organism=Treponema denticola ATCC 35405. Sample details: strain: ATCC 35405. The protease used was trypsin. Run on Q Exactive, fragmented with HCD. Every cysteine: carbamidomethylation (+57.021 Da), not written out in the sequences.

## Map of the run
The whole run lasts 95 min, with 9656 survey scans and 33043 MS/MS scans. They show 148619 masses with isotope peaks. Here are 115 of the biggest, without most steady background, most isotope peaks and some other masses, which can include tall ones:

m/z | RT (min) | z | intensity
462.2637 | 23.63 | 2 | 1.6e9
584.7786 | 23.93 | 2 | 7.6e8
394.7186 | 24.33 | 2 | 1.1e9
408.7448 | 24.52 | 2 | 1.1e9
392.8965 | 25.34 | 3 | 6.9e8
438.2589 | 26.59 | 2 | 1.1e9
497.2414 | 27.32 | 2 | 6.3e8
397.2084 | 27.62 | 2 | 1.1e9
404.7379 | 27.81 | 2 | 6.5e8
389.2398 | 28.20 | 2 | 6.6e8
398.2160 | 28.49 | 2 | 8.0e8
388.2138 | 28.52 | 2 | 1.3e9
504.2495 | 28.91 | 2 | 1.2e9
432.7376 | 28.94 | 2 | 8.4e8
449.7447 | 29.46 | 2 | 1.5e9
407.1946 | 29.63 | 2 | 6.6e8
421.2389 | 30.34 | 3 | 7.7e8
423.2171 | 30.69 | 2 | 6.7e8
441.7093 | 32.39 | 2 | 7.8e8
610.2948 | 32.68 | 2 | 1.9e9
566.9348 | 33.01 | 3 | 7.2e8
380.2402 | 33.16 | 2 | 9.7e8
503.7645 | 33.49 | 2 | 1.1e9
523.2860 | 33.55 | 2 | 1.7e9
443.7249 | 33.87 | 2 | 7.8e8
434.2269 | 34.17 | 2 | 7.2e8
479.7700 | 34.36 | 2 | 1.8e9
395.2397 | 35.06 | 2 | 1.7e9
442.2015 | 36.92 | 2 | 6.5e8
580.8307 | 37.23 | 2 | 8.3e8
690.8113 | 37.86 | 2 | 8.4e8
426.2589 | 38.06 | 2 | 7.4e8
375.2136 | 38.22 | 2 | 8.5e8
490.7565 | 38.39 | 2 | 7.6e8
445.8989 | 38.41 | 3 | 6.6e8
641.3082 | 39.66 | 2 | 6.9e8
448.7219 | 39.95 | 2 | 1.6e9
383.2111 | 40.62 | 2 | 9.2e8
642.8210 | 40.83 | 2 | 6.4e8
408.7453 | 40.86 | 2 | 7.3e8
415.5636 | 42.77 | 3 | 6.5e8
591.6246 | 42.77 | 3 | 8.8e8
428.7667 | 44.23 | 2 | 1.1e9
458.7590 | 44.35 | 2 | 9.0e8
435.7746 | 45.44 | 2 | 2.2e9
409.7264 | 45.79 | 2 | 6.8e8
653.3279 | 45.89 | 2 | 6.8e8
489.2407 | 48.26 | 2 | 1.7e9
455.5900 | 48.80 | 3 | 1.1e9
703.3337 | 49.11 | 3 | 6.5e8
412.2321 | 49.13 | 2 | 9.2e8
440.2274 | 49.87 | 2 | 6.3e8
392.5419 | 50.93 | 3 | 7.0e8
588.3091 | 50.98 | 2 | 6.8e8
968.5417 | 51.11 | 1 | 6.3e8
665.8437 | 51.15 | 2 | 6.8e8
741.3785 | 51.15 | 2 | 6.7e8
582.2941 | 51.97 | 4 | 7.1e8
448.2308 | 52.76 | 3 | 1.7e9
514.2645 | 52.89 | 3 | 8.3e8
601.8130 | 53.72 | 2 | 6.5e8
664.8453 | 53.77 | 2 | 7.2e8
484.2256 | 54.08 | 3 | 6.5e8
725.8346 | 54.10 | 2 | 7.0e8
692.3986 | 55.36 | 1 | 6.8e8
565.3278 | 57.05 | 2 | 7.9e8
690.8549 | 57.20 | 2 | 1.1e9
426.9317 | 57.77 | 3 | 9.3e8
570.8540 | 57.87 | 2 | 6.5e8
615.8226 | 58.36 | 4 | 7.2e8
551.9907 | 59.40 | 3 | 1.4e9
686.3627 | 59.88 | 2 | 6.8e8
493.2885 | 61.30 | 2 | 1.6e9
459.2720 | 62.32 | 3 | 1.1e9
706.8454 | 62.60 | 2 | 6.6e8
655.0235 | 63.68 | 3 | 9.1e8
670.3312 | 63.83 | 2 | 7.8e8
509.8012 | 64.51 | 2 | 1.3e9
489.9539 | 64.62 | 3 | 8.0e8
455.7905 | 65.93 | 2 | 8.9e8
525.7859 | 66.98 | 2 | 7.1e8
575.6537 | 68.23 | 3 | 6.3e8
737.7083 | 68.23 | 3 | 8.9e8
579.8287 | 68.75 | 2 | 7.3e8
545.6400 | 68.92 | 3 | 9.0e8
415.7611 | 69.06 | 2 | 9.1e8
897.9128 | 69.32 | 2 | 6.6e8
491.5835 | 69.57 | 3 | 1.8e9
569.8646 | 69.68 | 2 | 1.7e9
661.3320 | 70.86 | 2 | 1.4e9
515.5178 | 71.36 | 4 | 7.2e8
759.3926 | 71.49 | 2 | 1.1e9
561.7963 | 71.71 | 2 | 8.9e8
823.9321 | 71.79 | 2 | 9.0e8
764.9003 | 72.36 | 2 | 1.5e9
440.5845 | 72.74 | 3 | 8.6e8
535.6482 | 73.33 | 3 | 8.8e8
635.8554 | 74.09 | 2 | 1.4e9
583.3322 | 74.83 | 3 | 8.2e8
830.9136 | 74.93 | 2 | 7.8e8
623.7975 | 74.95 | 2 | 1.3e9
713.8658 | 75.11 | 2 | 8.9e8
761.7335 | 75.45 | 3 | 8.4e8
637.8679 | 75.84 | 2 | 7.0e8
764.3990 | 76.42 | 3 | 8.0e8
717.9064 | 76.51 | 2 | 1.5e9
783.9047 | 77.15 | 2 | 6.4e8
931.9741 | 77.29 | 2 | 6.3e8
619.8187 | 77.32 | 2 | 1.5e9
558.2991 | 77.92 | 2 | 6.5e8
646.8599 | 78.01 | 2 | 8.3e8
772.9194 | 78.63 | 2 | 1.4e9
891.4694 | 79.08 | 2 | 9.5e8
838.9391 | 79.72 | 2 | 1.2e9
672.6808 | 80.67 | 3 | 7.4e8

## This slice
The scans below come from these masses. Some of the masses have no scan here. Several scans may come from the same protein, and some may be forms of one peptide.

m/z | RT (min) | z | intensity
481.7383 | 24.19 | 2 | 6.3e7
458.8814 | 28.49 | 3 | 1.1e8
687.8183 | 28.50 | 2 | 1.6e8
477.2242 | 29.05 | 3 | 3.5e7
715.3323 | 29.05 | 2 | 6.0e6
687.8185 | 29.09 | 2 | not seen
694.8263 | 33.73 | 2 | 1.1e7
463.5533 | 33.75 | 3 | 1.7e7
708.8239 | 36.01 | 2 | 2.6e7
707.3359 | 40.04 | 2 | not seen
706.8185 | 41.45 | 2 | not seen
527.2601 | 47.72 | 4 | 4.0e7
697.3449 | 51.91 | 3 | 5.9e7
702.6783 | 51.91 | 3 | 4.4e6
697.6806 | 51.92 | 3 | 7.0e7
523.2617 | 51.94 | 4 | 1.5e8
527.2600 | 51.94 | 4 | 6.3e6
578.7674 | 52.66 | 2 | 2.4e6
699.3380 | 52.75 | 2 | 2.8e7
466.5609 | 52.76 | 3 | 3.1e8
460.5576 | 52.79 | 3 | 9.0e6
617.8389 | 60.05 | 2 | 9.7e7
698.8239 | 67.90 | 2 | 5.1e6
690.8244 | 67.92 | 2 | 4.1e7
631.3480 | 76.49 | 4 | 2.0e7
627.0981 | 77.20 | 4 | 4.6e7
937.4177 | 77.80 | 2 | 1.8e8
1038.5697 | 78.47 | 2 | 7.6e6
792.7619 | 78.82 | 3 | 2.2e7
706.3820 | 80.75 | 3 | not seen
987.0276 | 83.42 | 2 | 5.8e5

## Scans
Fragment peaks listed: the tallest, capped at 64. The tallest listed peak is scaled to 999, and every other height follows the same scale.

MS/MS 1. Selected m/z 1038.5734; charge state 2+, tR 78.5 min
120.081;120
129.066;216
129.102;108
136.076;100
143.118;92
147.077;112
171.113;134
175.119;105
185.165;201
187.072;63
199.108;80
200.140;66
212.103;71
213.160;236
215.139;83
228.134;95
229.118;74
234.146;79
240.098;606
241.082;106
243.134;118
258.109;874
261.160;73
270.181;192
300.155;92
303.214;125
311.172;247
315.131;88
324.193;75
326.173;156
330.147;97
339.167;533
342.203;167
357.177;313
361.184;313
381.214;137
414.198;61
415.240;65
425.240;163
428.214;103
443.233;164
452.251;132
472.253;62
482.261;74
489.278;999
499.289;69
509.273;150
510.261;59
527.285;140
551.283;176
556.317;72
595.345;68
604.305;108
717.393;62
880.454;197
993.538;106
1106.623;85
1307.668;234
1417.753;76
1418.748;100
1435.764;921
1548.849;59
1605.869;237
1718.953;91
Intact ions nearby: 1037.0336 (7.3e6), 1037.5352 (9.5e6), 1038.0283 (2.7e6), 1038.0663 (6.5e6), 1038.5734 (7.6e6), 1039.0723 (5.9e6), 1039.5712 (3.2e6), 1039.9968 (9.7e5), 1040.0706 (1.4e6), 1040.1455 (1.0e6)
Candidate: EQVLGLPTMLIYIDGERK picked at isotope +1
Certainty: strong
Protein: Thioredoxin (trxA, Q73PQ3)
Ions assigned: 489.278: y4 | 1435.764: y12 | 258.109: b2 | 240.098: b2-18 | 339.167: b3-18 | 357.177: b3 | 1605.869: y14 | 213.160: int VL | 185.165: int VL-28 | 880.454: y7 | 270.181: int VLG | 443.233: int LPTM | 509.273: b5-18 | 527.285: b5 | 171.113: int LG | 452.251: b4-18 | 303.214: y2 | 604.305: y5 | 129.102: y1-18 | 993.538: y8 | 241.082: b2-17 | 1418.748: y12-17 | 136.076: immonium Y | 330.147: int PTM | 228.134: int QV | 143.118: int LG-28 | 1718.953: y15 | 1106.623: y9 | 199.108: int PT | 1417.753: y12-18 | 229.118: int ID | 556.317: int PTMLI | 499.289: a5 | 200.140: int QV-28 | 187.072: int GE | 717.393: y6 | 472.253: y4-17 | 510.261: b5-17 | 1548.849: y13

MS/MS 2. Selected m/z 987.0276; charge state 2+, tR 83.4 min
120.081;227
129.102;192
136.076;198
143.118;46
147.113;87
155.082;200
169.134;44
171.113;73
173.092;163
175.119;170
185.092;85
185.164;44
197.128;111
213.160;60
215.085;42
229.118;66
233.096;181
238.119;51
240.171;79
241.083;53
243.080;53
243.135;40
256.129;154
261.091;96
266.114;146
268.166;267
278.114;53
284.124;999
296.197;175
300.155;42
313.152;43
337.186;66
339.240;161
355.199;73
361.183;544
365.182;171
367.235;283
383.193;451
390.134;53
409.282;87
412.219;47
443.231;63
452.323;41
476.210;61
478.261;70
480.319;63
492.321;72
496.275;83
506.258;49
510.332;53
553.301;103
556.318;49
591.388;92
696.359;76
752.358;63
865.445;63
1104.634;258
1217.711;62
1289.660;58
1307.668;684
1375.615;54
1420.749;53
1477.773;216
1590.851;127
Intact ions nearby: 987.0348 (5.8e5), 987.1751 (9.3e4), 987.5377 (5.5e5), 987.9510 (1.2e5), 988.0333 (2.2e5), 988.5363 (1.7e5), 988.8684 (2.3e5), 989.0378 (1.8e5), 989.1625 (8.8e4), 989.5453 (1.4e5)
Candidate: [Delta:H(2)C(2)]-EQVLGLPTMLIYIDGER
Certainty: moderate
Protein: Thioredoxin (trxA, Q73PQ3), if the peptide is right
Ions assigned: 284.124: b2 | 1307.668: y11 | 361.183: y3 | 383.193: b3 | 268.166: int GLP | 1477.773: y13 | 136.076: immonium Y | 233.096: int TM | 365.182: b3-18 | 175.119: y1 | 256.129: a2 | 266.114: b2-18 | 1590.851: y14 | 553.301: b5 | 496.275: b4 | 171.113: int LG | 355.199: a3 | 229.118: int ID | 865.445: y7 | 752.358: y6 | 443.231: int LPTM | 476.210: y4 | 213.160: int VL | 1289.660: y11-18 | 1420.749: y12 | 556.318: int PTMLI | 143.118: int LG-28 | 185.164: int VL-28 | 215.085: int TM-18

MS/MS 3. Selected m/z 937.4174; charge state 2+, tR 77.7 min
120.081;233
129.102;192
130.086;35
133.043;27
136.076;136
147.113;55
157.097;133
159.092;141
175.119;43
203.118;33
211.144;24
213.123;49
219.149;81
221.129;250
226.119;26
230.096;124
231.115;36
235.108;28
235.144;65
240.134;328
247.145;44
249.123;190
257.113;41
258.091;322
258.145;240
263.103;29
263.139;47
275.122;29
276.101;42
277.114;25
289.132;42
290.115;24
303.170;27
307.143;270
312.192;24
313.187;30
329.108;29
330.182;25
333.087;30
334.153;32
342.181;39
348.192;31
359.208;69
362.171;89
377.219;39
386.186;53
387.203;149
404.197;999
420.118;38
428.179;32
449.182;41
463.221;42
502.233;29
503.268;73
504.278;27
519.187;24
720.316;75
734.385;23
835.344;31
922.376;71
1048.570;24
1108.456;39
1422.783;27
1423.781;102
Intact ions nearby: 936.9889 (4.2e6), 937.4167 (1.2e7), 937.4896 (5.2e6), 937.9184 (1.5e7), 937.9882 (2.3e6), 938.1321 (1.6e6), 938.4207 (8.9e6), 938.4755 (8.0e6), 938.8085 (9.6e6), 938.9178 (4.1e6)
Candidate: GVTFVDFWSDGCVPCK
Certainty: very strong
Protein: Thioredoxin (trxA, Q73PQ3)
Ions assigned: 404.197: y3 | 240.134: b3-18 | 258.091: int PC | 307.143: y2 | 221.129: int TF-28 | 258.145: b3 | 120.081: immonium F | 129.102: a2 | 249.123: int TF | 387.203: b4-18 | 159.092: immonium W | 157.097: b2 | 230.096: int PC-28 | 362.171: int FVD | 219.149: int FV-28 | 720.316: y6 | 503.268: y4 | 922.376: y8 | 147.113: y1 | 386.186: y3-18 | 247.145: int FV | 289.132: y2-18 | 463.221: int TFVD | 449.182: int DFW | 1108.456: y9 | 420.118: int SDGC | 231.115: int TF-18 | 130.086: y1-17 | 334.153: int FW | 348.192: int VTF | 835.344: y7 | 333.087: int DGC | 263.103: int DF | 235.108: int DF-28 | 504.278: b5 | 133.043: immonium C(cam) | 330.182: int VTF-18 | 290.115: y2-17

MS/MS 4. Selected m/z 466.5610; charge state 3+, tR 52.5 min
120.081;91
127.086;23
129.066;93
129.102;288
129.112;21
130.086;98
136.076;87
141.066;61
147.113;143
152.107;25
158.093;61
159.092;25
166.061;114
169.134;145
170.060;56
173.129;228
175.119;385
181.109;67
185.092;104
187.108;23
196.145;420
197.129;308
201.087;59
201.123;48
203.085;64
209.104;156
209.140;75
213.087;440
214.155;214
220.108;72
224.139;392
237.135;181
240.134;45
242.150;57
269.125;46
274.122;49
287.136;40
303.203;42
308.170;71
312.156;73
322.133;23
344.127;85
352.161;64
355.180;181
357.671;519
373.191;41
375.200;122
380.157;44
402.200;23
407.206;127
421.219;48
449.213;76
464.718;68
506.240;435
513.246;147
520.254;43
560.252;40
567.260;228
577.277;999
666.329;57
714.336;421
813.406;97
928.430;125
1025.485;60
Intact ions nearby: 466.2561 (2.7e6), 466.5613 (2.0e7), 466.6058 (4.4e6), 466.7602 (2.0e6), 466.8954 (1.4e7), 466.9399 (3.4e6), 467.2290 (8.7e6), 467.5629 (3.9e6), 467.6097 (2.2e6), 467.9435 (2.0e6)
Candidate: QLMPDVHAMAER
Certainty: very strong
Protein: Thioredoxin (trxA, Q73PQ3)
Ions assigned: 577.277: y5 | 357.671: y6^2 | 213.087: int PD | 506.240: y4 | 714.336: y6 | 224.139: b2-18 | 175.119: y1 | 567.260: b5-18 | 214.155: a2 | 237.135: int VH | 355.180: b3-18 | 209.104: int HA | 513.246: y9^2 | 407.206: y7^2 | 928.430: y8 | 375.200: y3 | 185.092: int PD-28 | 813.406: y7 | 344.127: int MPD | 449.213: int PDVH | 209.140: int VH-28 | 312.156: int PDV | 308.170: int VHA | 464.718: y8^2 | 181.109: int HA-28 | 203.085: int AM | 352.161: int DVH | 158.093: y1-17 | 1025.485: y9 | 201.087: int AE | 666.329: b6-18 | 242.150: b2 | 274.122: int AMA | 520.254: int PDVHA | 373.191: b3 | 560.252: y5-17 | 287.136: y2-17 | 402.200: b7-18^2

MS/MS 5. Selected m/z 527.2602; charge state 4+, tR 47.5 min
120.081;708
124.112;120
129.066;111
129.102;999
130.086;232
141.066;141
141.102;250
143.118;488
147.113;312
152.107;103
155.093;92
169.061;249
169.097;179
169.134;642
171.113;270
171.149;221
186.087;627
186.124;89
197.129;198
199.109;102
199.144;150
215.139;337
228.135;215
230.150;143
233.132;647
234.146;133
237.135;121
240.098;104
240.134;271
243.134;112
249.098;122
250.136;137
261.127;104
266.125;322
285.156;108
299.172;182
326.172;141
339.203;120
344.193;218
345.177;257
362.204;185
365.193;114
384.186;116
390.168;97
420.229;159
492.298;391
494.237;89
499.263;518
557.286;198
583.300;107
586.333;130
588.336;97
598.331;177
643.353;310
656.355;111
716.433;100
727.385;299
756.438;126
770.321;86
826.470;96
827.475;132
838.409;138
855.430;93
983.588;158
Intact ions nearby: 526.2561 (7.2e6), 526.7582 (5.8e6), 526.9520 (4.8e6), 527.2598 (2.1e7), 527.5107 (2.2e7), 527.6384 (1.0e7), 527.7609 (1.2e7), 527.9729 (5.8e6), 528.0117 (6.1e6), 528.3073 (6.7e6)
Candidate: M[Oxidation]IELTKENFEQEVHQSK
Certainty: very strong
Protein: Thioredoxin (trxA, Q73PQ3)
Ions assigned: 129.102: y1-18 | 120.081: immonium F | 233.132: a2 | 499.263: y4 | 147.113: y1 | 727.385: y6 | 345.177: y3-17 | 130.086: y1-17 | 344.193: y3-18 | 197.129: b2-64 | 362.204: y3 | 598.331: y5 | 326.172: b3-64 | 838.409: y7-17 | 250.136: y4^2 | 234.146: y2 | 365.193: int VHQ | 243.134: y6^3 | 261.127: b2 | 390.168: b3 | 855.430: y7 | 494.237: int QEVH
Probable second peptide in the scan: LNALGPGGLSR/2 at m/z 527.81, with 228.135: b2 | 299.172: b3 | 586.333: y6 | 643.353: y7 | 756.438: y8 | 827.475: y9

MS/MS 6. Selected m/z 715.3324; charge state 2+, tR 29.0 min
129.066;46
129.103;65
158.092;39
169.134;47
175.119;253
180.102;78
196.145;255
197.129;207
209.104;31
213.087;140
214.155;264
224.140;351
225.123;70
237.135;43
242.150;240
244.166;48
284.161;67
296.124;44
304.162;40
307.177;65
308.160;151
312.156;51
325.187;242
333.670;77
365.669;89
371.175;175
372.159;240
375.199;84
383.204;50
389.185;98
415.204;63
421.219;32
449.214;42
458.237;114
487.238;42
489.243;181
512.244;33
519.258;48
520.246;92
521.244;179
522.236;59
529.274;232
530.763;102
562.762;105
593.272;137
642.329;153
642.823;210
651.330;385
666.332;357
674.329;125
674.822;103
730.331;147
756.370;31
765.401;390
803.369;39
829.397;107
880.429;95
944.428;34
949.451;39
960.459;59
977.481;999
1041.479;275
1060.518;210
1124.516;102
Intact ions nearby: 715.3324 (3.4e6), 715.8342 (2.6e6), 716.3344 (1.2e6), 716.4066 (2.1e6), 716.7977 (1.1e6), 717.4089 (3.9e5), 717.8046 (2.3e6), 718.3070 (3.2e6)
Relative to scan 4, the neutral mass is about 31.99 Da heavier. Shared peaks include that scan's b2, y1 and y3.
Candidate: QLM[Oxidation]PDVHAM[Oxidation]AER
Certainty: very strong
Protein: Thioredoxin (trxA, Q73PQ3)
Ions assigned: 977.481: y9-64 | 765.401: y7-64 | 666.332: y6-64 | 224.140: b2-18 | 1041.479: y9 | 214.155: a2 | 175.119: y1 | 325.187: b3-64 | 372.159: b3-17 | 242.150: b2 | 529.274: y5-64 | 489.243: y9-64^2 | 521.244: y9^2 | 371.175: b3-18 | 730.331: y6 | 593.272: y5 | 458.237: y4-64 | 829.397: y7 | 1124.516: y10-64 | 389.185: b3 | 880.429: y8-64 | 365.669: y6^2 | 375.199: y3 | 333.670: y6-64^2 | 225.123: b2-17 | 415.204: y7^2 | 522.236: y4 | 312.156: int PDV | 383.204: y7-64^2 | 449.214: int PDVH | 304.162: y2 | 158.092: y1-17 | 944.428: y8

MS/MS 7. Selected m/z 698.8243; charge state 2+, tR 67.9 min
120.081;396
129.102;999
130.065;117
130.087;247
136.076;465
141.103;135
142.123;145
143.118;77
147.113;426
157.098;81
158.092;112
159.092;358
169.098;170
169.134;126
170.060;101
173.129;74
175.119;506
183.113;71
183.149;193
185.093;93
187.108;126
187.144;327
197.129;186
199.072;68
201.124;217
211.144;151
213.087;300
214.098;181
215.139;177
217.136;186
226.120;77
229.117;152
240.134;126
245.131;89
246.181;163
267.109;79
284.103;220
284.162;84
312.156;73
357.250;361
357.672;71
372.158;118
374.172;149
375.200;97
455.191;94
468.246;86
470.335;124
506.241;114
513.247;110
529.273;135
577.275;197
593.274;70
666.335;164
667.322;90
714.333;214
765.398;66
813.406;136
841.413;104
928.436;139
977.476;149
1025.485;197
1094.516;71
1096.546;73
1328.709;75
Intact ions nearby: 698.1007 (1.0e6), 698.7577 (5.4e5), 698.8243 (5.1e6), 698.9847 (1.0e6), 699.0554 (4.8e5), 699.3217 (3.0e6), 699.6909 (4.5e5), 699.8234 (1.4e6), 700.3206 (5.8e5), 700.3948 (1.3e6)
Compared with scan 4, the neutral mass is about 1.03 Da lighter. Recurring here: that scan's y4, y5, y6, y6^2, y7, y8, y9 and y9^2. Shifted by that mass: that scan's b3 to 372.158.
Candidate: [Gln->pyro-Glu]-QLM[Oxidation]PDVHAMAER
Certainty: very strong
Protein: Thioredoxin (trxA, Q73PQ3)
Ions assigned: 175.119: y1 | 714.333: y6 | 1025.485: y9 | 577.275: y5 | 197.129: a2 | 928.436: y8 | 813.406: y7 | 372.158: b3 | 506.241: y4 | 158.092: y1-17 | 513.247: y9^2 | 375.200: y3 | 357.672: y6^2

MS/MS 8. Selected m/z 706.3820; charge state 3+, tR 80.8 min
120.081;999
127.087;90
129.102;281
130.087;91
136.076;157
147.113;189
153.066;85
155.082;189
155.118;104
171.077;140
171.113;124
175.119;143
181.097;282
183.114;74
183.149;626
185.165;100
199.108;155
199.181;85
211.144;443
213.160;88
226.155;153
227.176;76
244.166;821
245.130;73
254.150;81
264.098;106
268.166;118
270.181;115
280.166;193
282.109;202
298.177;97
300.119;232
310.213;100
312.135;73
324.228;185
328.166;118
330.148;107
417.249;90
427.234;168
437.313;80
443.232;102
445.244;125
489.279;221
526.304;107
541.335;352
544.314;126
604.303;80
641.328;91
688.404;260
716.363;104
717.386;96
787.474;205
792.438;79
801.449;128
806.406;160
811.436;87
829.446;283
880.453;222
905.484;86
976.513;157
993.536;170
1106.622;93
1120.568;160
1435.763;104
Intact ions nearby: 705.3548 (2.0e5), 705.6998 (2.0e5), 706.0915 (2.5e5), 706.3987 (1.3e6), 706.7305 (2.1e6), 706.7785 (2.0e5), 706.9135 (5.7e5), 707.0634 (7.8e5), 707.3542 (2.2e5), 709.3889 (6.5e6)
Candidate: [Acetyl]-EQVLGLPTMLIYIDGERK
Certainty: strong
Protein: Thioredoxin (trxA, Q73PQ3)
Ions assigned: 129.102: y1-18 | 300.119: b2 | 880.453: y7 | 489.279: y4 | 282.109: b2-18 | 147.113: y1 | 993.536: y8 | 136.076: immonium Y | 976.513: y8-17 | 1435.763: y12 | 717.386: y6 | 1106.622: y9 | 130.087: y1-17 | 604.303: y5

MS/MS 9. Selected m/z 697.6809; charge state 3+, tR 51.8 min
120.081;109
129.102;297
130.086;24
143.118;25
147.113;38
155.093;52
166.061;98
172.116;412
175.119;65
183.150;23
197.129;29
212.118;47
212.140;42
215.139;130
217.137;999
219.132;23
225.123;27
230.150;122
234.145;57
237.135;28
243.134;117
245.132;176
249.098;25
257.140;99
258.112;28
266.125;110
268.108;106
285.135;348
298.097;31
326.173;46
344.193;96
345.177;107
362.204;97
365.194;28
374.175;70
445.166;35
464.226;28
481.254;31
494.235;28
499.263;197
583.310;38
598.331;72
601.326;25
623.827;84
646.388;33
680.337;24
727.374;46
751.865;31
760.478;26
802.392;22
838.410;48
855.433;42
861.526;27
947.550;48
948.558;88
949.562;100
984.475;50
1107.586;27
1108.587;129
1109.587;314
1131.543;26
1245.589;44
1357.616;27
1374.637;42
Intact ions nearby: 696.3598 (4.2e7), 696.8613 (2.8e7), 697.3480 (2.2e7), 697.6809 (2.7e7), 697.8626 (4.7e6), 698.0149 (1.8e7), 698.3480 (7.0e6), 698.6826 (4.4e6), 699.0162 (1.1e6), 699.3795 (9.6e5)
Candidate: MIELTKENFEQEVHQSK picked at isotope +1
Certainty: very strong
Protein: Thioredoxin (trxA, Q73PQ3)
Ions assigned: 217.137: a2 | 129.102: y1-18 | 499.263: y4 | 245.132: b2 | 215.139: int LT | 230.150: int TK | 243.134: int IE | 266.125: int HQ | 120.081: immonium F | 345.177: y3-17 | 362.204: y3 | 344.193: y3-18 | 598.331: y5 | 374.175: b3 | 234.145: y2 | 984.475: y8 | 838.410: y7-17 | 727.374: y6 | 1245.589: y10 | 1374.637: y11 | 212.140: int TK-18 | 855.433: y7 | 147.113: y1 | 751.865: y12^2 | 481.254: y4-18 | 197.129: int LT-18 | 494.235: int QEVH | 237.135: int VH | 365.194: int VHQ | 225.123: int IE-18 | 1131.543: y9 | 130.086: y1-17 | 802.392: y13^2

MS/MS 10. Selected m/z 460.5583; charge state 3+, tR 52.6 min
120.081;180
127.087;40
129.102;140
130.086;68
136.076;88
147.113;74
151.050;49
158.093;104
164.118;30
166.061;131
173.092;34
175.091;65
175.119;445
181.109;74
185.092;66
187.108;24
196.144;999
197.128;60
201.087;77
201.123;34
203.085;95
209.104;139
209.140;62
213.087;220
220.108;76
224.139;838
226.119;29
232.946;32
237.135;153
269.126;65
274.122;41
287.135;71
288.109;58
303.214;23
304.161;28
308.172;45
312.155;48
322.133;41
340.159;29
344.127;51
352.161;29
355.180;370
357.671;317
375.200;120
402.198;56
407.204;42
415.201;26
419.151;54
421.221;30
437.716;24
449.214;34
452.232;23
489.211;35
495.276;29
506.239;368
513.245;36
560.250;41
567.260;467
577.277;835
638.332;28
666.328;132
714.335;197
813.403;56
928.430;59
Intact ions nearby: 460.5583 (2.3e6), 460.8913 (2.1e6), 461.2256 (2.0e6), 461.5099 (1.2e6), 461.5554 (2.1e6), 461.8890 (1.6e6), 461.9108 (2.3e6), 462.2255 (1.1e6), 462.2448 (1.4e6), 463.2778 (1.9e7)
Candidate: no peptide assigned

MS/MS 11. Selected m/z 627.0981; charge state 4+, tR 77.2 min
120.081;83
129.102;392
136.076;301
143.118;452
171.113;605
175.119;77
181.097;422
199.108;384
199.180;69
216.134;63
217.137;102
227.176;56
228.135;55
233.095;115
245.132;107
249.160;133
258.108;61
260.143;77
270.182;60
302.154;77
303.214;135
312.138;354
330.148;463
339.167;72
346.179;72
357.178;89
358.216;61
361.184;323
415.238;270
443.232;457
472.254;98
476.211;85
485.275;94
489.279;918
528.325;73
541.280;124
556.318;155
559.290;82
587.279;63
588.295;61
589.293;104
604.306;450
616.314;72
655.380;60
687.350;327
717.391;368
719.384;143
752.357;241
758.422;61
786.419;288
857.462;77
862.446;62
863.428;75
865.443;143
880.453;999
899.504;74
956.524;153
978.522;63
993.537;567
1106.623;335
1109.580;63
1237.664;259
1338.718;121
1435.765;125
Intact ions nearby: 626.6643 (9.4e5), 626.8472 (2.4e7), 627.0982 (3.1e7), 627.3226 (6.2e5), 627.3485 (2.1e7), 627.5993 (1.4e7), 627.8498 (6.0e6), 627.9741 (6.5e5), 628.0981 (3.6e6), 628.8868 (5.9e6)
Candidate: VAMKEQVLGLPTMLIYIDGERK picked at isotope +1
Certainty: very strong
Protein: Thioredoxin (trxA, Q73PQ3)
Ions assigned: 880.453: y7 | 489.279: y4 | 171.113: b2 | 993.537: y8 | 330.148: int PTM | 443.232: int LPTM | 143.118: a2 | 604.306: y5 | 181.097: int PT-18 | 129.102: y1-18 | 199.108: int PT | 717.391: y6 | 312.138: int PTM-18 | 1106.623: y9 | 687.350: b6 | 136.076: immonium Y | 786.419: b7 | 1237.664: y10 | 556.318: int PTMLI | 956.524: b9 | 719.384: int PTMLIY | 303.214: y2 | 1435.765: y12 | 541.280: b5-18 | 1338.718: y11 | 233.095: int TM | 245.132: int ML | 217.137: int ML-28 | 472.254: y4-17 | 485.275: int KEQV | 357.178: int EQV | 559.290: b5 | 302.154: b3 | 260.143: int MK | 863.428: y7-17 | 899.504: b8 | 346.179: int TML | 339.167: int EQV-18 | 199.180: int LI-28 | 587.279: y5-17 | 862.446: y7-18 | 358.216: int MLI | 258.108: int EQ | 758.422: a7 | 270.182: int VLG | 227.176: int LI | 228.135: int QV

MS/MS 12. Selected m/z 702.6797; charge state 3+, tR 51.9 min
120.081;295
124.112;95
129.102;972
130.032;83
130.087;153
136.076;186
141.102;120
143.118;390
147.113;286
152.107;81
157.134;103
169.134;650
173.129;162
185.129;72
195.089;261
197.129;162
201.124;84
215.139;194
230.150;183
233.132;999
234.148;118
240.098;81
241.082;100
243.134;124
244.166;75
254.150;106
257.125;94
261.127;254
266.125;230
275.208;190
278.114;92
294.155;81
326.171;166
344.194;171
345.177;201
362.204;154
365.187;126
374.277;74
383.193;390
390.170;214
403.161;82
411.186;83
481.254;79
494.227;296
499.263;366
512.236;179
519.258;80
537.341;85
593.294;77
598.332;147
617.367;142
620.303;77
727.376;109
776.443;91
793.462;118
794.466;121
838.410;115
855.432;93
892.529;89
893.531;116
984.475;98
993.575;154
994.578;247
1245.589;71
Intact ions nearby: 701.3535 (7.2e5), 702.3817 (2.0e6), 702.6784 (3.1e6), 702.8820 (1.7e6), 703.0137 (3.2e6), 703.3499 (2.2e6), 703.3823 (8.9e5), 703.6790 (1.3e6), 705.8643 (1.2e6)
Same neutral mass as scan 5, at another charge, but 4 min later. Shared peaks include that scan's b3, y1, y2, y3, y4, y5, y6 and y7.
Candidate: M[Oxidation]IELTKENFEQEVHQSK
Certainty: very strong
Protein: Thioredoxin (trxA, Q73PQ3)
Ions assigned: 233.132: a2 | 129.102: y1-18 | 499.263: y4 | 120.081: immonium F | 147.113: y1 | 261.127: b2 | 390.170: b3 | 345.177: y3-17 | 344.194: y3-18 | 326.171: b3-64 | 197.129: b2-64 | 362.204: y3 | 130.087: y1-17 | 598.332: y5 | 234.148: y2 | 838.410: y7-17 | 727.376: y6 | 984.475: y8 | 855.432: y7 | 519.258: int KENF | 481.254: y4-18 | 1245.589: y10

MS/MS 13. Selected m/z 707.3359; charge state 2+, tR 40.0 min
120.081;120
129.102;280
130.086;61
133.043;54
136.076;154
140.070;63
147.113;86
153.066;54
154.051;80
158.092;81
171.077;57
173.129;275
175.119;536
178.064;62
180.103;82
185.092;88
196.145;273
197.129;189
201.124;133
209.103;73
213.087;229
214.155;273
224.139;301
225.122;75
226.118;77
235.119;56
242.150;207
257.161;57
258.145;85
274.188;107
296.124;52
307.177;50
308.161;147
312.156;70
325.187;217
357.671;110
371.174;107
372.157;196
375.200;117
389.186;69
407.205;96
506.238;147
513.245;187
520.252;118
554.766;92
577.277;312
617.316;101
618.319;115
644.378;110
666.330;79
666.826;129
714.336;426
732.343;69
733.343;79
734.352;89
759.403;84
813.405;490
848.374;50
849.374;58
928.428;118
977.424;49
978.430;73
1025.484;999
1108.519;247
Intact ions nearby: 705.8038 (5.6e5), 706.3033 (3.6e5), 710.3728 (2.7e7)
Relative to scan 6, this peptide measures about 15.99 Da lighter. The peaks in common include that scan's b2, b3, y1 and y3. Moved by the same mass, divided by the ion's charge: scan 6's y4 to 506.238, y5 to 577.277, y6 to 714.336, y6^2 to 357.671, y7 to 813.405.
Candidate: QLM[Oxidation]PDVHAMAER
Certainty: very strong
Protein: Thioredoxin (trxA, Q73PQ3)
Ions assigned: 1025.484: y9 | 175.119: y1 | 813.405: y7 | 714.336: y6 | 577.277: y5 | 224.139: b2-18 | 214.155: a2 | 1108.519: y10-64 | 213.087: int PD | 325.187: b3-64 | 242.150: b2 | 372.157: b3-17 | 513.245: y9^2 | 506.238: y4 | 928.428: y8 | 520.252: int PDVHA | 375.200: y3 | 357.671: y6^2 | 371.174: b3-18 | 407.205: y7^2 | 185.092: int PD-28 | 158.092: y1-17 | 225.122: b2-17 | 209.103: int HA | 312.156: int PDV | 389.186: b3

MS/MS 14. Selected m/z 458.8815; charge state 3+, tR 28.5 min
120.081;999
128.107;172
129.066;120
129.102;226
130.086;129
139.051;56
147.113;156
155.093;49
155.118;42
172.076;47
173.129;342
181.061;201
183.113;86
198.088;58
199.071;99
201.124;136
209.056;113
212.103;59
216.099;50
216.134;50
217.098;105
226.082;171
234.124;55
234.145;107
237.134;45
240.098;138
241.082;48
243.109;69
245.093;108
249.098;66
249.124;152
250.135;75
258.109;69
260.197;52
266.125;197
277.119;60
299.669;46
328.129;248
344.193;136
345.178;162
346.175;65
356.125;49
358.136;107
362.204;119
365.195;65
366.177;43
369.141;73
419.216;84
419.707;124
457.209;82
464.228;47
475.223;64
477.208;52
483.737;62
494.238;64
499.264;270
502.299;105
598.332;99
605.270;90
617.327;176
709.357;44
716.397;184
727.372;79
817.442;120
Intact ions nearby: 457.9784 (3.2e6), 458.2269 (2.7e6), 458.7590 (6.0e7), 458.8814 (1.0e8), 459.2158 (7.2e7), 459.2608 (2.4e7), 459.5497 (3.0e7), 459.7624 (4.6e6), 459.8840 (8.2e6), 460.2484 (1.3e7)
Against scan 5, this peptide measures about 731.39 Da lighter. Shared peaks include that scan's y1, y2, y3, y4, y4^2, y5 and y6.
Candidate: ENFEQEVHQSK
Certainty: very strong
Protein: Thioredoxin (trxA, Q73PQ3)
Ions assigned: 120.081: immonium F | 499.264: y4 | 129.102: y1-18 | 226.082: b2-18 | 345.178: y3-17 | 147.113: y1 | 344.193: y3-18 | 130.086: y1-17 | 419.707: y7-17^2 | 362.204: y3 | 234.145: y2 | 598.332: y5 | 419.216: y7-18^2 | 727.372: y6 | 250.135: y4^2 | 365.195: int VHQ | 494.238: int QEVH | 483.737: y8-18^2 | 216.099: a2 | 216.134: y2-18 | 299.669: y5^2 | 709.357: y6-18 | 366.177: int EVH

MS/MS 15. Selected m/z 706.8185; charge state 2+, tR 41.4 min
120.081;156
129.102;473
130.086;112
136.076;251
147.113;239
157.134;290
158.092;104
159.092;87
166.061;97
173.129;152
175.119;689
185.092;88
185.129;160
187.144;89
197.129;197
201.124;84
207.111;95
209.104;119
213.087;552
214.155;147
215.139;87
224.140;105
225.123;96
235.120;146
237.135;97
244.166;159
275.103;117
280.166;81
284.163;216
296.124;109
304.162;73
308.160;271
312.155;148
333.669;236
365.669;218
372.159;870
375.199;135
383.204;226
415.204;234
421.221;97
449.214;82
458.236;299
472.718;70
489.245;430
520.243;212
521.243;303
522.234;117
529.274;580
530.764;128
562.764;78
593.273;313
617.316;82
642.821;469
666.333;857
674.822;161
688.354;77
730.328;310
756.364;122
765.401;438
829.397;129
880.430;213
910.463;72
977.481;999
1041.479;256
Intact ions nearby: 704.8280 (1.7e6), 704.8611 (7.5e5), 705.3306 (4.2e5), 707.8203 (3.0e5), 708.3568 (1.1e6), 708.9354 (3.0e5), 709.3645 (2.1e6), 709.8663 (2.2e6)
Against scan 7, the neutral mass is about 15.99 Da heavier. Recurring here: scan 7's b3, y1 and y3. Shifted by that mass, divided by the ion's charge: that scan's y4 to 522.234, y5 to 593.273, y6 to 730.328, y6^2 to 365.669, y7 to 829.397.
Candidate: [Gln->pyro-Glu]-QLM[Oxidation]PDVHAM[Oxidation]AER
Certainty: very strong
Protein: Thioredoxin (trxA, Q73PQ3)
Ions assigned: 977.481: y9-64 | 372.159: b3 | 666.333: y6-64 | 175.119: y1 | 529.274: y5-64 | 765.401: y7-64 | 489.245: y9-64^2 | 593.273: y5 | 730.328: y6 | 521.243: y9^2 | 458.236: y4-64 | 308.160: b3-64 | 1041.479: y9 | 333.669: y6-64^2 | 415.204: y7^2 | 383.204: y7-64^2 | 365.669: y6^2 | 880.430: y8-64 | 520.243: b5-64 | 197.129: a2 | 674.822: prec-64^2 | 312.155: int PDV | 375.199: y3 | 829.397: y7 | 756.364: b7-64 | 522.234: y4 | 158.092: y1-17 | 225.123: b2 | 207.111: b2-18 | 449.214: int PDVH | 304.162: y2 | 472.718: y8^2

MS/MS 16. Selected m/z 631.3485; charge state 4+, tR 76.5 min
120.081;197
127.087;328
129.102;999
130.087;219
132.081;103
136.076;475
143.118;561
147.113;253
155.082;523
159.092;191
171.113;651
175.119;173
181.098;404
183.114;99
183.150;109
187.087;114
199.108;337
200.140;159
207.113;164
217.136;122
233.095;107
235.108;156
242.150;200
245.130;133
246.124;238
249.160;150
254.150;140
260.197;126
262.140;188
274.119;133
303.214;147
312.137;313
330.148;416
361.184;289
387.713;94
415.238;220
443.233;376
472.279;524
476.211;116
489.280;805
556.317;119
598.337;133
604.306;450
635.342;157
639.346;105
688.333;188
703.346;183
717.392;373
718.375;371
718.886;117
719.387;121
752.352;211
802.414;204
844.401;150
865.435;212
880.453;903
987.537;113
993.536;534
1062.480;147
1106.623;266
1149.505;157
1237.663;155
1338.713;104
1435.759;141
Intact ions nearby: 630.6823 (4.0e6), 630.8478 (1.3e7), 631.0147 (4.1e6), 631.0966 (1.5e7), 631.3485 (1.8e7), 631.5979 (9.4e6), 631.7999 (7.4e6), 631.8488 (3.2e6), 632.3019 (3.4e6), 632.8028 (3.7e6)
Candidate: VAM[Oxidation]KEQVLGLPTMLIYIDGERK picked at isotope +2
Certainty: very strong
Protein: Thioredoxin (trxA, Q73PQ3)
Ions assigned: 129.102: y1-18 | 880.453: y7 | 489.280: y4 | 171.113: b2 | 143.118: a2 | 993.536: y8 | 136.076: immonium Y | 604.306: y5 | 330.148: int PTM | 181.098: int PT-18 | 443.233: int LPTM | 717.392: y6 | 199.108: int PT | 312.137: int PTM-18 | 1106.623: y9 | 147.113: y1 | 130.087: y1-17 | 802.414: b7 | 703.346: b6 | 1237.663: y10 | 303.214: y2 | 1435.759: y12 | 254.150: b3-64 | 245.130: int ML | 217.136: int ML-28 | 556.317: int PTMLI | 233.095: int TM | 639.346: b6-64 | 1338.713: y11

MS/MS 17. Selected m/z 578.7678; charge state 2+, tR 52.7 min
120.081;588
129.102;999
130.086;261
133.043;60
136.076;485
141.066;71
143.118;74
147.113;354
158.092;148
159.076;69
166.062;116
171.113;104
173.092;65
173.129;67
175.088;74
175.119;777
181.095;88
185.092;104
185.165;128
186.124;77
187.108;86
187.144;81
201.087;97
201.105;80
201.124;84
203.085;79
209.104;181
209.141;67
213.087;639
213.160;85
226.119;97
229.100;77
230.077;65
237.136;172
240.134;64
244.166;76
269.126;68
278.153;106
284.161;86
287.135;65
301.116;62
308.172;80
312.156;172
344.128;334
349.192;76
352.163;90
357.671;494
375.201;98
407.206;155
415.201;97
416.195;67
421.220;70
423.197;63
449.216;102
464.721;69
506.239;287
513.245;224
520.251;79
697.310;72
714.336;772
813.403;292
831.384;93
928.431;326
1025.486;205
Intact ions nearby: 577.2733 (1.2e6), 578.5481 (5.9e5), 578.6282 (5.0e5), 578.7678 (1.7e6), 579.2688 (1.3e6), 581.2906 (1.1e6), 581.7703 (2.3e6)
Compared with scan 4, the neutral mass is about 241.14 Da lighter. Shared peaks include scan 4's y6, y6^2, y7, y7^2, y8, y8^2, y9 and y9^2.
Candidate: MPDVHAMAER
Certainty: very strong
Protein: Thioredoxin (trxA, Q73PQ3)
Ions assigned: 175.119: y1 | 714.336: y6 | 357.671: y6^2 | 344.128: b3 | 928.431: y8 | 813.403: y7 | 506.239: y4 | 513.245: y9^2 | 1025.486: y9 | 312.156: int PDV | 407.206: y7^2 | 158.092: y1-17 | 449.216: int PDVH | 375.201: y3 | 352.163: int DVH | 201.105: a2 | 308.172: int VHA | 520.251: int PDVHA | 229.100: b2 | 697.310: y6-17 | 464.721: y8^2 | 287.135: y2-17 | 423.197: int DVHA

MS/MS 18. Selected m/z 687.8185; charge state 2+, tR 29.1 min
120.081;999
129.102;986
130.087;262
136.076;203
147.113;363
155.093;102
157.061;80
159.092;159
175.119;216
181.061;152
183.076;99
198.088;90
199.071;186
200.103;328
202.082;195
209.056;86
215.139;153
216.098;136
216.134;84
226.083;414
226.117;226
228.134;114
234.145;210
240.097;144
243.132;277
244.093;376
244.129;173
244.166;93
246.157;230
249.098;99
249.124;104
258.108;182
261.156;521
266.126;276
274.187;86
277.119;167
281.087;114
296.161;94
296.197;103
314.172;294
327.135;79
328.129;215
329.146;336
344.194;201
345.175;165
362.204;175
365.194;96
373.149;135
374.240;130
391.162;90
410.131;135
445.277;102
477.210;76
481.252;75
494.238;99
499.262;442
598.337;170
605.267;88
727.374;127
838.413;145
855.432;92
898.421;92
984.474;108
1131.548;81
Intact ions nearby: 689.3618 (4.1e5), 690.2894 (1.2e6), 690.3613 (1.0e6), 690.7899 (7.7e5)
The same neutral mass as scan 14, at another charge. Recurring here: scan 14's y1, y2, y3, y4, y5 and y6.
Candidate: ENFEQEVHQSK
Certainty: very strong
Protein: Thioredoxin (trxA, Q73PQ3)
Ions assigned: 120.081: immonium F | 129.102: y1-18 | 499.262: y4 | 226.083: b2-18 | 244.093: b2 | 147.113: y1 | 130.087: y1-17 | 234.145: y2 | 344.194: y3-18 | 362.204: y3 | 598.337: y5 | 345.175: y3-17 | 838.413: y7-17 | 216.098: a2 | 373.149: b3-18 | 727.374: y6 | 984.474: y8 | 494.238: int QEVH | 365.194: int VHQ | 855.432: y7 | 391.162: b3 | 216.134: y2-18 | 1131.548: y9 | 481.252: y4-18

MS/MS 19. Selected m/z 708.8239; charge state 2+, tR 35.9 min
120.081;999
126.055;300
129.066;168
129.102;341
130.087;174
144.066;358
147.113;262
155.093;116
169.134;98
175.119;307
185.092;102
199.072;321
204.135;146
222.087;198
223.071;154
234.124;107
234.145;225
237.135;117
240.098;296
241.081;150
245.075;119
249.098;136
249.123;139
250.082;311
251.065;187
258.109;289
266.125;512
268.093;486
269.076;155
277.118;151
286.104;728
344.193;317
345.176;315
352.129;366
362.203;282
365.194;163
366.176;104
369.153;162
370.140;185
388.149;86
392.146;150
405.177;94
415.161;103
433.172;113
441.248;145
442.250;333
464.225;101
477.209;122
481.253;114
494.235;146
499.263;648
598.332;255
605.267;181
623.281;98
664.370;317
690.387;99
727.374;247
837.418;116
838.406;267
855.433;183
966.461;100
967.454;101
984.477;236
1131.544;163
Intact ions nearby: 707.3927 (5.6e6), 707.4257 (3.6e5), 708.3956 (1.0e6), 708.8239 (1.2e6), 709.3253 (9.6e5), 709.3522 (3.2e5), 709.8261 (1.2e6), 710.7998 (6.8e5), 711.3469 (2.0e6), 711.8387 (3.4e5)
Compared with scan 14, the neutral mass is about 42.01 Da heavier. Shared peaks include scan 14's y1, y2, y3, y4, y5 and y6.
Candidate: [Acetyl]-ENFEQEVHQSK
Certainty: moderate
Protein: Thioredoxin (trxA, Q73PQ3), if the peptide is right
Ions assigned: 120.081: immonium F | 286.104: b2 | 499.263: y4 | 266.125: int HQ | 268.093: b2-18 | 144.066: a1 | 129.102: y1-18 | 344.193: y3-18 | 345.176: y3-17 | 258.109: a2 | 362.203: y3 | 838.406: y7-17 | 147.113: y1 | 598.332: y5 | 727.374: y6 | 984.477: y8 | 234.145: y2 | 855.433: y7 | 130.087: y1-17 | 365.194: int VHQ | 1131.544: y9 | 269.076: b2-17 | 277.118: int FE | 494.235: int QEVH | 249.123: int FE-28 | 237.135: int VH | 837.418: y7-18 | 481.253: y4-18 | 433.172: b3 | 366.176: int EVH | 415.161: b3-18 | 967.454: y8-17 | 966.461: y8-18 | 405.177: a3

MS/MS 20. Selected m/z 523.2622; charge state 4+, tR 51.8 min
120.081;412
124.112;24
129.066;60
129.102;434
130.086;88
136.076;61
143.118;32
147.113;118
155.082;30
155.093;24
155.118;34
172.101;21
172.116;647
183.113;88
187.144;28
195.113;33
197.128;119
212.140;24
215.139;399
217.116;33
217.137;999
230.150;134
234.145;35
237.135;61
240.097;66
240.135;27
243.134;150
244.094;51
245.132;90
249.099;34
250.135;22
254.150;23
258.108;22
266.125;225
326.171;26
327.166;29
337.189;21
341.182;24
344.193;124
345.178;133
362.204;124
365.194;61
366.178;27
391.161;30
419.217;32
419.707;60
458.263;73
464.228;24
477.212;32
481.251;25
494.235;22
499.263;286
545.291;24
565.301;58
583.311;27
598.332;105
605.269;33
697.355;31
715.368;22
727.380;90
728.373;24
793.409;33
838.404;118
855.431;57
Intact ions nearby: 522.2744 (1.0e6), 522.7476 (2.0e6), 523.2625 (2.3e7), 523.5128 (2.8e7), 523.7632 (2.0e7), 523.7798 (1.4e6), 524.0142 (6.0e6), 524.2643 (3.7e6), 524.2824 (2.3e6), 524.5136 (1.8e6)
Against scan 5, this peptide measures about 15.99 Da lighter. The peaks in common include that scan's y1, y2, y3, y4, y4^2, y5, y6 and y7. Moved by the same mass: that scan's b2 to 245.132.
Candidate: MIELTKENFEQEVHQSK
Certainty: very strong
Protein: Thioredoxin (trxA, Q73PQ3)
Ions assigned: 217.137: a2 | 129.102: y1-18 | 120.081: immonium F | 215.139: int LT | 499.263: y4 | 266.125: int HQ | 243.134: int IE | 230.150: int TK | 345.178: y3-17 | 362.204: y3 | 344.193: y3-18 | 197.128: int LT-18 | 147.113: y1 | 838.404: y7-17 | 598.332: y5 | 245.132: b2 | 727.380: y6 | 130.086: y1-17 | 240.097: int EQ-18 | 365.194: int VHQ | 237.135: int VH | 419.707: y7-17^2 | 855.431: y7 | 244.094: int EN | 234.145: y2 | 217.116: y2-17 | 419.217: y7-18^2 | 391.161: int ENF | 187.144: int LT-28 | 366.178: int EVH | 481.251: y4-18 | 212.140: int TK-18 | 250.135: y4^2 | 258.108: int EQ | 494.235: int QEVH

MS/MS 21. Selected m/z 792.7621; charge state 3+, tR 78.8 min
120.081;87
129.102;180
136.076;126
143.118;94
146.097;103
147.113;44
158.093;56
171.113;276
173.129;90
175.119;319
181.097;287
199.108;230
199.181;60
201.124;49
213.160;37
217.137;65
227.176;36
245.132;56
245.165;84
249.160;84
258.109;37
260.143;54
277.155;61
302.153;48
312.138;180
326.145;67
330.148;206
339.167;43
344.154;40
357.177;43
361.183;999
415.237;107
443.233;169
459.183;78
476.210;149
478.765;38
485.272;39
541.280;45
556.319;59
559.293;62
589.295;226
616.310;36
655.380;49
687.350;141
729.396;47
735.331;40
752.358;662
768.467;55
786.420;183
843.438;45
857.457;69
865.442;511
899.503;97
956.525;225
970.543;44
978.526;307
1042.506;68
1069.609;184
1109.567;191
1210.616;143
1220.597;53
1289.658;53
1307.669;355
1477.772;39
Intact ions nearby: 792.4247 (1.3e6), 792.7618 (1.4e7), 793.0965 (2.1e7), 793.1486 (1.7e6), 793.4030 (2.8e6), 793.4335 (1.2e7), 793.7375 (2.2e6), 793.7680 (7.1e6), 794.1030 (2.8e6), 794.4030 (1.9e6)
Candidate: VAMKEQVLGLPTMLIYIDGER
Certainty: very strong
Protein: Thioredoxin (trxA, Q73PQ3)
Ions assigned: 361.183: y3 | 752.358: y6 | 865.442: y7 | 1307.669: y11 | 175.119: y1 | 978.526: y8 | 181.097: y3^2 | 171.113: b2 | 199.108: int PT | 589.295: y5 | 956.525: b9 | 330.148: int PTM | 1109.567: y9 | 1069.609: b10 | 786.420: b7 | 312.138: int PTM-18 | 443.233: int LPTM | 476.210: y4 | 1210.616: y10 | 687.350: b6 | 136.076: immonium Y | 899.503: b8 | 143.118: a2 | 249.160: int IY-28 | 459.183: y4-17 | 217.137: int ML-28 | 559.293: b5 | 277.155: int IY | 199.181: int LI-28 | 556.319: int PTMLI | 158.093: y1-17 | 245.132: int ML | 260.143: int MK | 1289.658: y11-18 | 302.153: b3 | 541.280: b5-18 | 339.167: int EQV-18 | 357.177: int EQV | 344.154: y3-17 | 735.331: y6-17 | 485.272: int KEQV | 1477.772: y13 | 478.765: b9^2 | 213.160: int VL | 258.109: int EQ | 227.176: int LI

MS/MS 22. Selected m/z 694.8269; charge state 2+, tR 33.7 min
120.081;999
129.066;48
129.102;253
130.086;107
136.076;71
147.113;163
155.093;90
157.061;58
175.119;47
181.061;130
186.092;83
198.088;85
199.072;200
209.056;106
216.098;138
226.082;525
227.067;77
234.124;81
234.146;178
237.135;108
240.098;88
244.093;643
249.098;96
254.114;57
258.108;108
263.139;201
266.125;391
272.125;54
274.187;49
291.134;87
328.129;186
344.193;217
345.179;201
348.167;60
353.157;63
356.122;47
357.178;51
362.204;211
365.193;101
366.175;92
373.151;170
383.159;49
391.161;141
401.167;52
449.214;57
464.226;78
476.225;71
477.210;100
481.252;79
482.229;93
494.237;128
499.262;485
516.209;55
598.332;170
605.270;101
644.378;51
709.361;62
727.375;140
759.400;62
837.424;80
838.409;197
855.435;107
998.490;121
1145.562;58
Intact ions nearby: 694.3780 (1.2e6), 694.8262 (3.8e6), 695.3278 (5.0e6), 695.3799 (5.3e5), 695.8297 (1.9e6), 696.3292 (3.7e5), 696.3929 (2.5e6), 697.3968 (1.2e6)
Compared with scan 14, this peptide measures about 14.02 Da heavier. The peaks in common include that scan's y1, y2, y3, y4, y5 and y6.
Candidate: ENFE[Methyl]QEVHQSK
Certainty: strong
Protein: Thioredoxin (trxA, Q73PQ3)
Ions assigned: 120.081: immonium F | 244.093: b2 | 226.082: b2-18 | 499.262: y4 | 266.125: int HQ | 129.102: y1-18 | 344.193: y3-18 | 362.204: y3 | 263.139: int FE[Methyl]-28 | 345.179: y3-17 | 838.409: y7-17 | 234.146: y2 | 373.151: b3-18 | 598.332: y5 | 147.113: y1 | 391.161: b3 | 727.375: y6 | 216.098: a2 | 494.237: int QEVH | 998.490: y8 | 258.108: int QE | 237.135: int VH | 855.435: y7 | 130.086: y1-17 | 365.193: int VHQ | 366.175: int EVH | 240.098: int QE-18 | 291.134: int FE[Methyl] | 837.424: y7-18 | 481.252: y4-18 | 227.067: b2-17 | 353.157: int HQS | 709.361: y6-18 | 348.167: int EVH-18 | 1145.562: y9 | 254.114: int E[Methyl]Q-18 | 516.209: b4-18 | 272.125: int E[Methyl]Q | 401.167: int E[Methyl]QE | 357.178: int QEV | 383.159: int E[Methyl]QE-18

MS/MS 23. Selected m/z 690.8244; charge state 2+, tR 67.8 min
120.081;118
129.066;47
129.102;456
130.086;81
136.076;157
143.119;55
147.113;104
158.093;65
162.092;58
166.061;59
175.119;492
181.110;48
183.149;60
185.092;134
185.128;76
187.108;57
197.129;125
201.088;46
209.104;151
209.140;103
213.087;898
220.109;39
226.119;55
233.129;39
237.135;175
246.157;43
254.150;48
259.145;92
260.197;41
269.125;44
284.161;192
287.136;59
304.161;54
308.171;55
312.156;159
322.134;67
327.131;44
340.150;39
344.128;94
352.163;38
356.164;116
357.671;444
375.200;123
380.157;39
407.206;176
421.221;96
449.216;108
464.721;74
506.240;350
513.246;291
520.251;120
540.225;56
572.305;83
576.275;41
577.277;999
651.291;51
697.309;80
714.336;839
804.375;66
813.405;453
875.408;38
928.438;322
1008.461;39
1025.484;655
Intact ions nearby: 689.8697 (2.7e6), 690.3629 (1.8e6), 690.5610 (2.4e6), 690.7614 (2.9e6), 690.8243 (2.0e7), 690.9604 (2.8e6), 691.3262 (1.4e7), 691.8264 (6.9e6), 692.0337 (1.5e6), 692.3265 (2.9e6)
Against scan 7, this peptide measures about 16.00 Da lighter. The peaks in common include scan 7's y4, y5, y6, y6^2, y7, y8, y9 and y9^2. Moved by the same mass: that scan's b3 to 356.164.
Candidate: [Gln->pyro-Glu]-QLMPDVHAMAER
Certainty: very strong
Protein: Thioredoxin (trxA, Q73PQ3)
Ions assigned: 577.277: y5 | 213.087: int PD | 714.336: y6 | 1025.484: y9 | 175.119: y1 | 813.405: y7 | 357.671: y6^2 | 506.240: y4 | 928.438: y8 | 513.246: y9^2 | 407.206: y7^2 | 237.135: int VH | 312.156: int PDV | 209.104: int HA | 185.092: int PD-28 | 197.129: a2 | 375.200: y3 | 520.251: int PDVHA | 356.164: b3 | 449.216: int PDVH | 209.140: int VH-28 | 344.128: int MPD | 697.309: y6-17 | 464.721: y8^2 | 804.375: b7 | 158.093: y1-17 | 287.136: y2-17 | 308.171: int VHA | 304.161: y2 | 651.291: int PDVHAM | 181.110: int HA-28 | 201.088: int AE | 1008.461: y9-17 | 352.163: int DVH | 875.408: b8

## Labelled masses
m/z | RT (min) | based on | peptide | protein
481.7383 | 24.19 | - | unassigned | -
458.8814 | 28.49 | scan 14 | ENFEQEVHQSK | trxA
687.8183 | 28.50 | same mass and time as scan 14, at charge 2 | ENFEQEVHQSK | trxA
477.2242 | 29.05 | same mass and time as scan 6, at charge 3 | QLM[Oxidation]PDVHAM[Oxidation]AER | trxA
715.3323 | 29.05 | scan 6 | QLM[Oxidation]PDVHAM[Oxidation]AER | trxA
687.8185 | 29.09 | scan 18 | ENFEQEVHQSK | trxA
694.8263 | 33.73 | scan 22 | ENFE[Methyl]QEVHQSK | trxA
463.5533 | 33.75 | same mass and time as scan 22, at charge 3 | ENFE[Methyl]QEVHQSK | trxA
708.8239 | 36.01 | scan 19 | [Acetyl]-ENFEQEVHQSK (uncertain) | trxA, if the peptide is right
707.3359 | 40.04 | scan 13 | QLM[Oxidation]PDVHAMAER | trxA
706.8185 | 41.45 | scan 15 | [Gln->pyro-Glu]-QLM[Oxidation]PDVHAM[Oxidation]AER | trxA
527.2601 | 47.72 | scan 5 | M[Oxidation]IELTKENFEQEVHQSK | trxA
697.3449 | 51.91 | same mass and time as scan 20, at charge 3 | MIELTKENFEQEVHQSK | trxA
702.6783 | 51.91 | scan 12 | M[Oxidation]IELTKENFEQEVHQSK | trxA
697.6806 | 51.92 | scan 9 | MIELTKENFEQEVHQSK picked at isotope +1 | trxA
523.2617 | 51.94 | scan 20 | MIELTKENFEQEVHQSK | trxA
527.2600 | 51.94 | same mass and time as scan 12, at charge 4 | M[Oxidation]IELTKENFEQEVHQSK | trxA
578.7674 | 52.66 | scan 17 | MPDVHAMAER | trxA
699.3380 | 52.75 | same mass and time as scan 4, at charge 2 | QLMPDVHAMAER | trxA
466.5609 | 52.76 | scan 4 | QLMPDVHAMAER | trxA
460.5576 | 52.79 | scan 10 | unassigned | -
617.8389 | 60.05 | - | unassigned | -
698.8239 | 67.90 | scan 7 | [Gln->pyro-Glu]-QLM[Oxidation]PDVHAMAER | trxA
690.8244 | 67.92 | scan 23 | [Gln->pyro-Glu]-QLMPDVHAMAER | trxA
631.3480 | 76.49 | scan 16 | VAM[Oxidation]KEQVLGLPTMLIYIDGERK picked at isotope +2 | trxA
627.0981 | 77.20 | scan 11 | VAMKEQVLGLPTMLIYIDGERK picked at isotope +1 | trxA
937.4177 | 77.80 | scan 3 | GVTFVDFWSDGCVPCK | trxA
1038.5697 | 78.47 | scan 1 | EQVLGLPTMLIYIDGERK picked at isotope +1 | trxA
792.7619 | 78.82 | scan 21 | VAMKEQVLGLPTMLIYIDGER | trxA
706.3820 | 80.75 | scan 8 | [Acetyl]-EQVLGLPTMLIYIDGERK | trxA
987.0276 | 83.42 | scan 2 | [Delta:H(2)C(2)]-EQVLGLPTMLIYIDGER (uncertain) | trxA, if the peptide is right

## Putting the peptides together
- Scans 1, 3, 4, 5, 6, 7, 8, 9, 11, 12, 13, 14, 15, 16, 17, 18, 20, 21, 22 and 23: 8 peptides of Thioredoxin (trxA, Q73PQ3). These scans cover residues 1-45 and 63-84 of its 105 residues. Scans 2 and 19 may belong here too.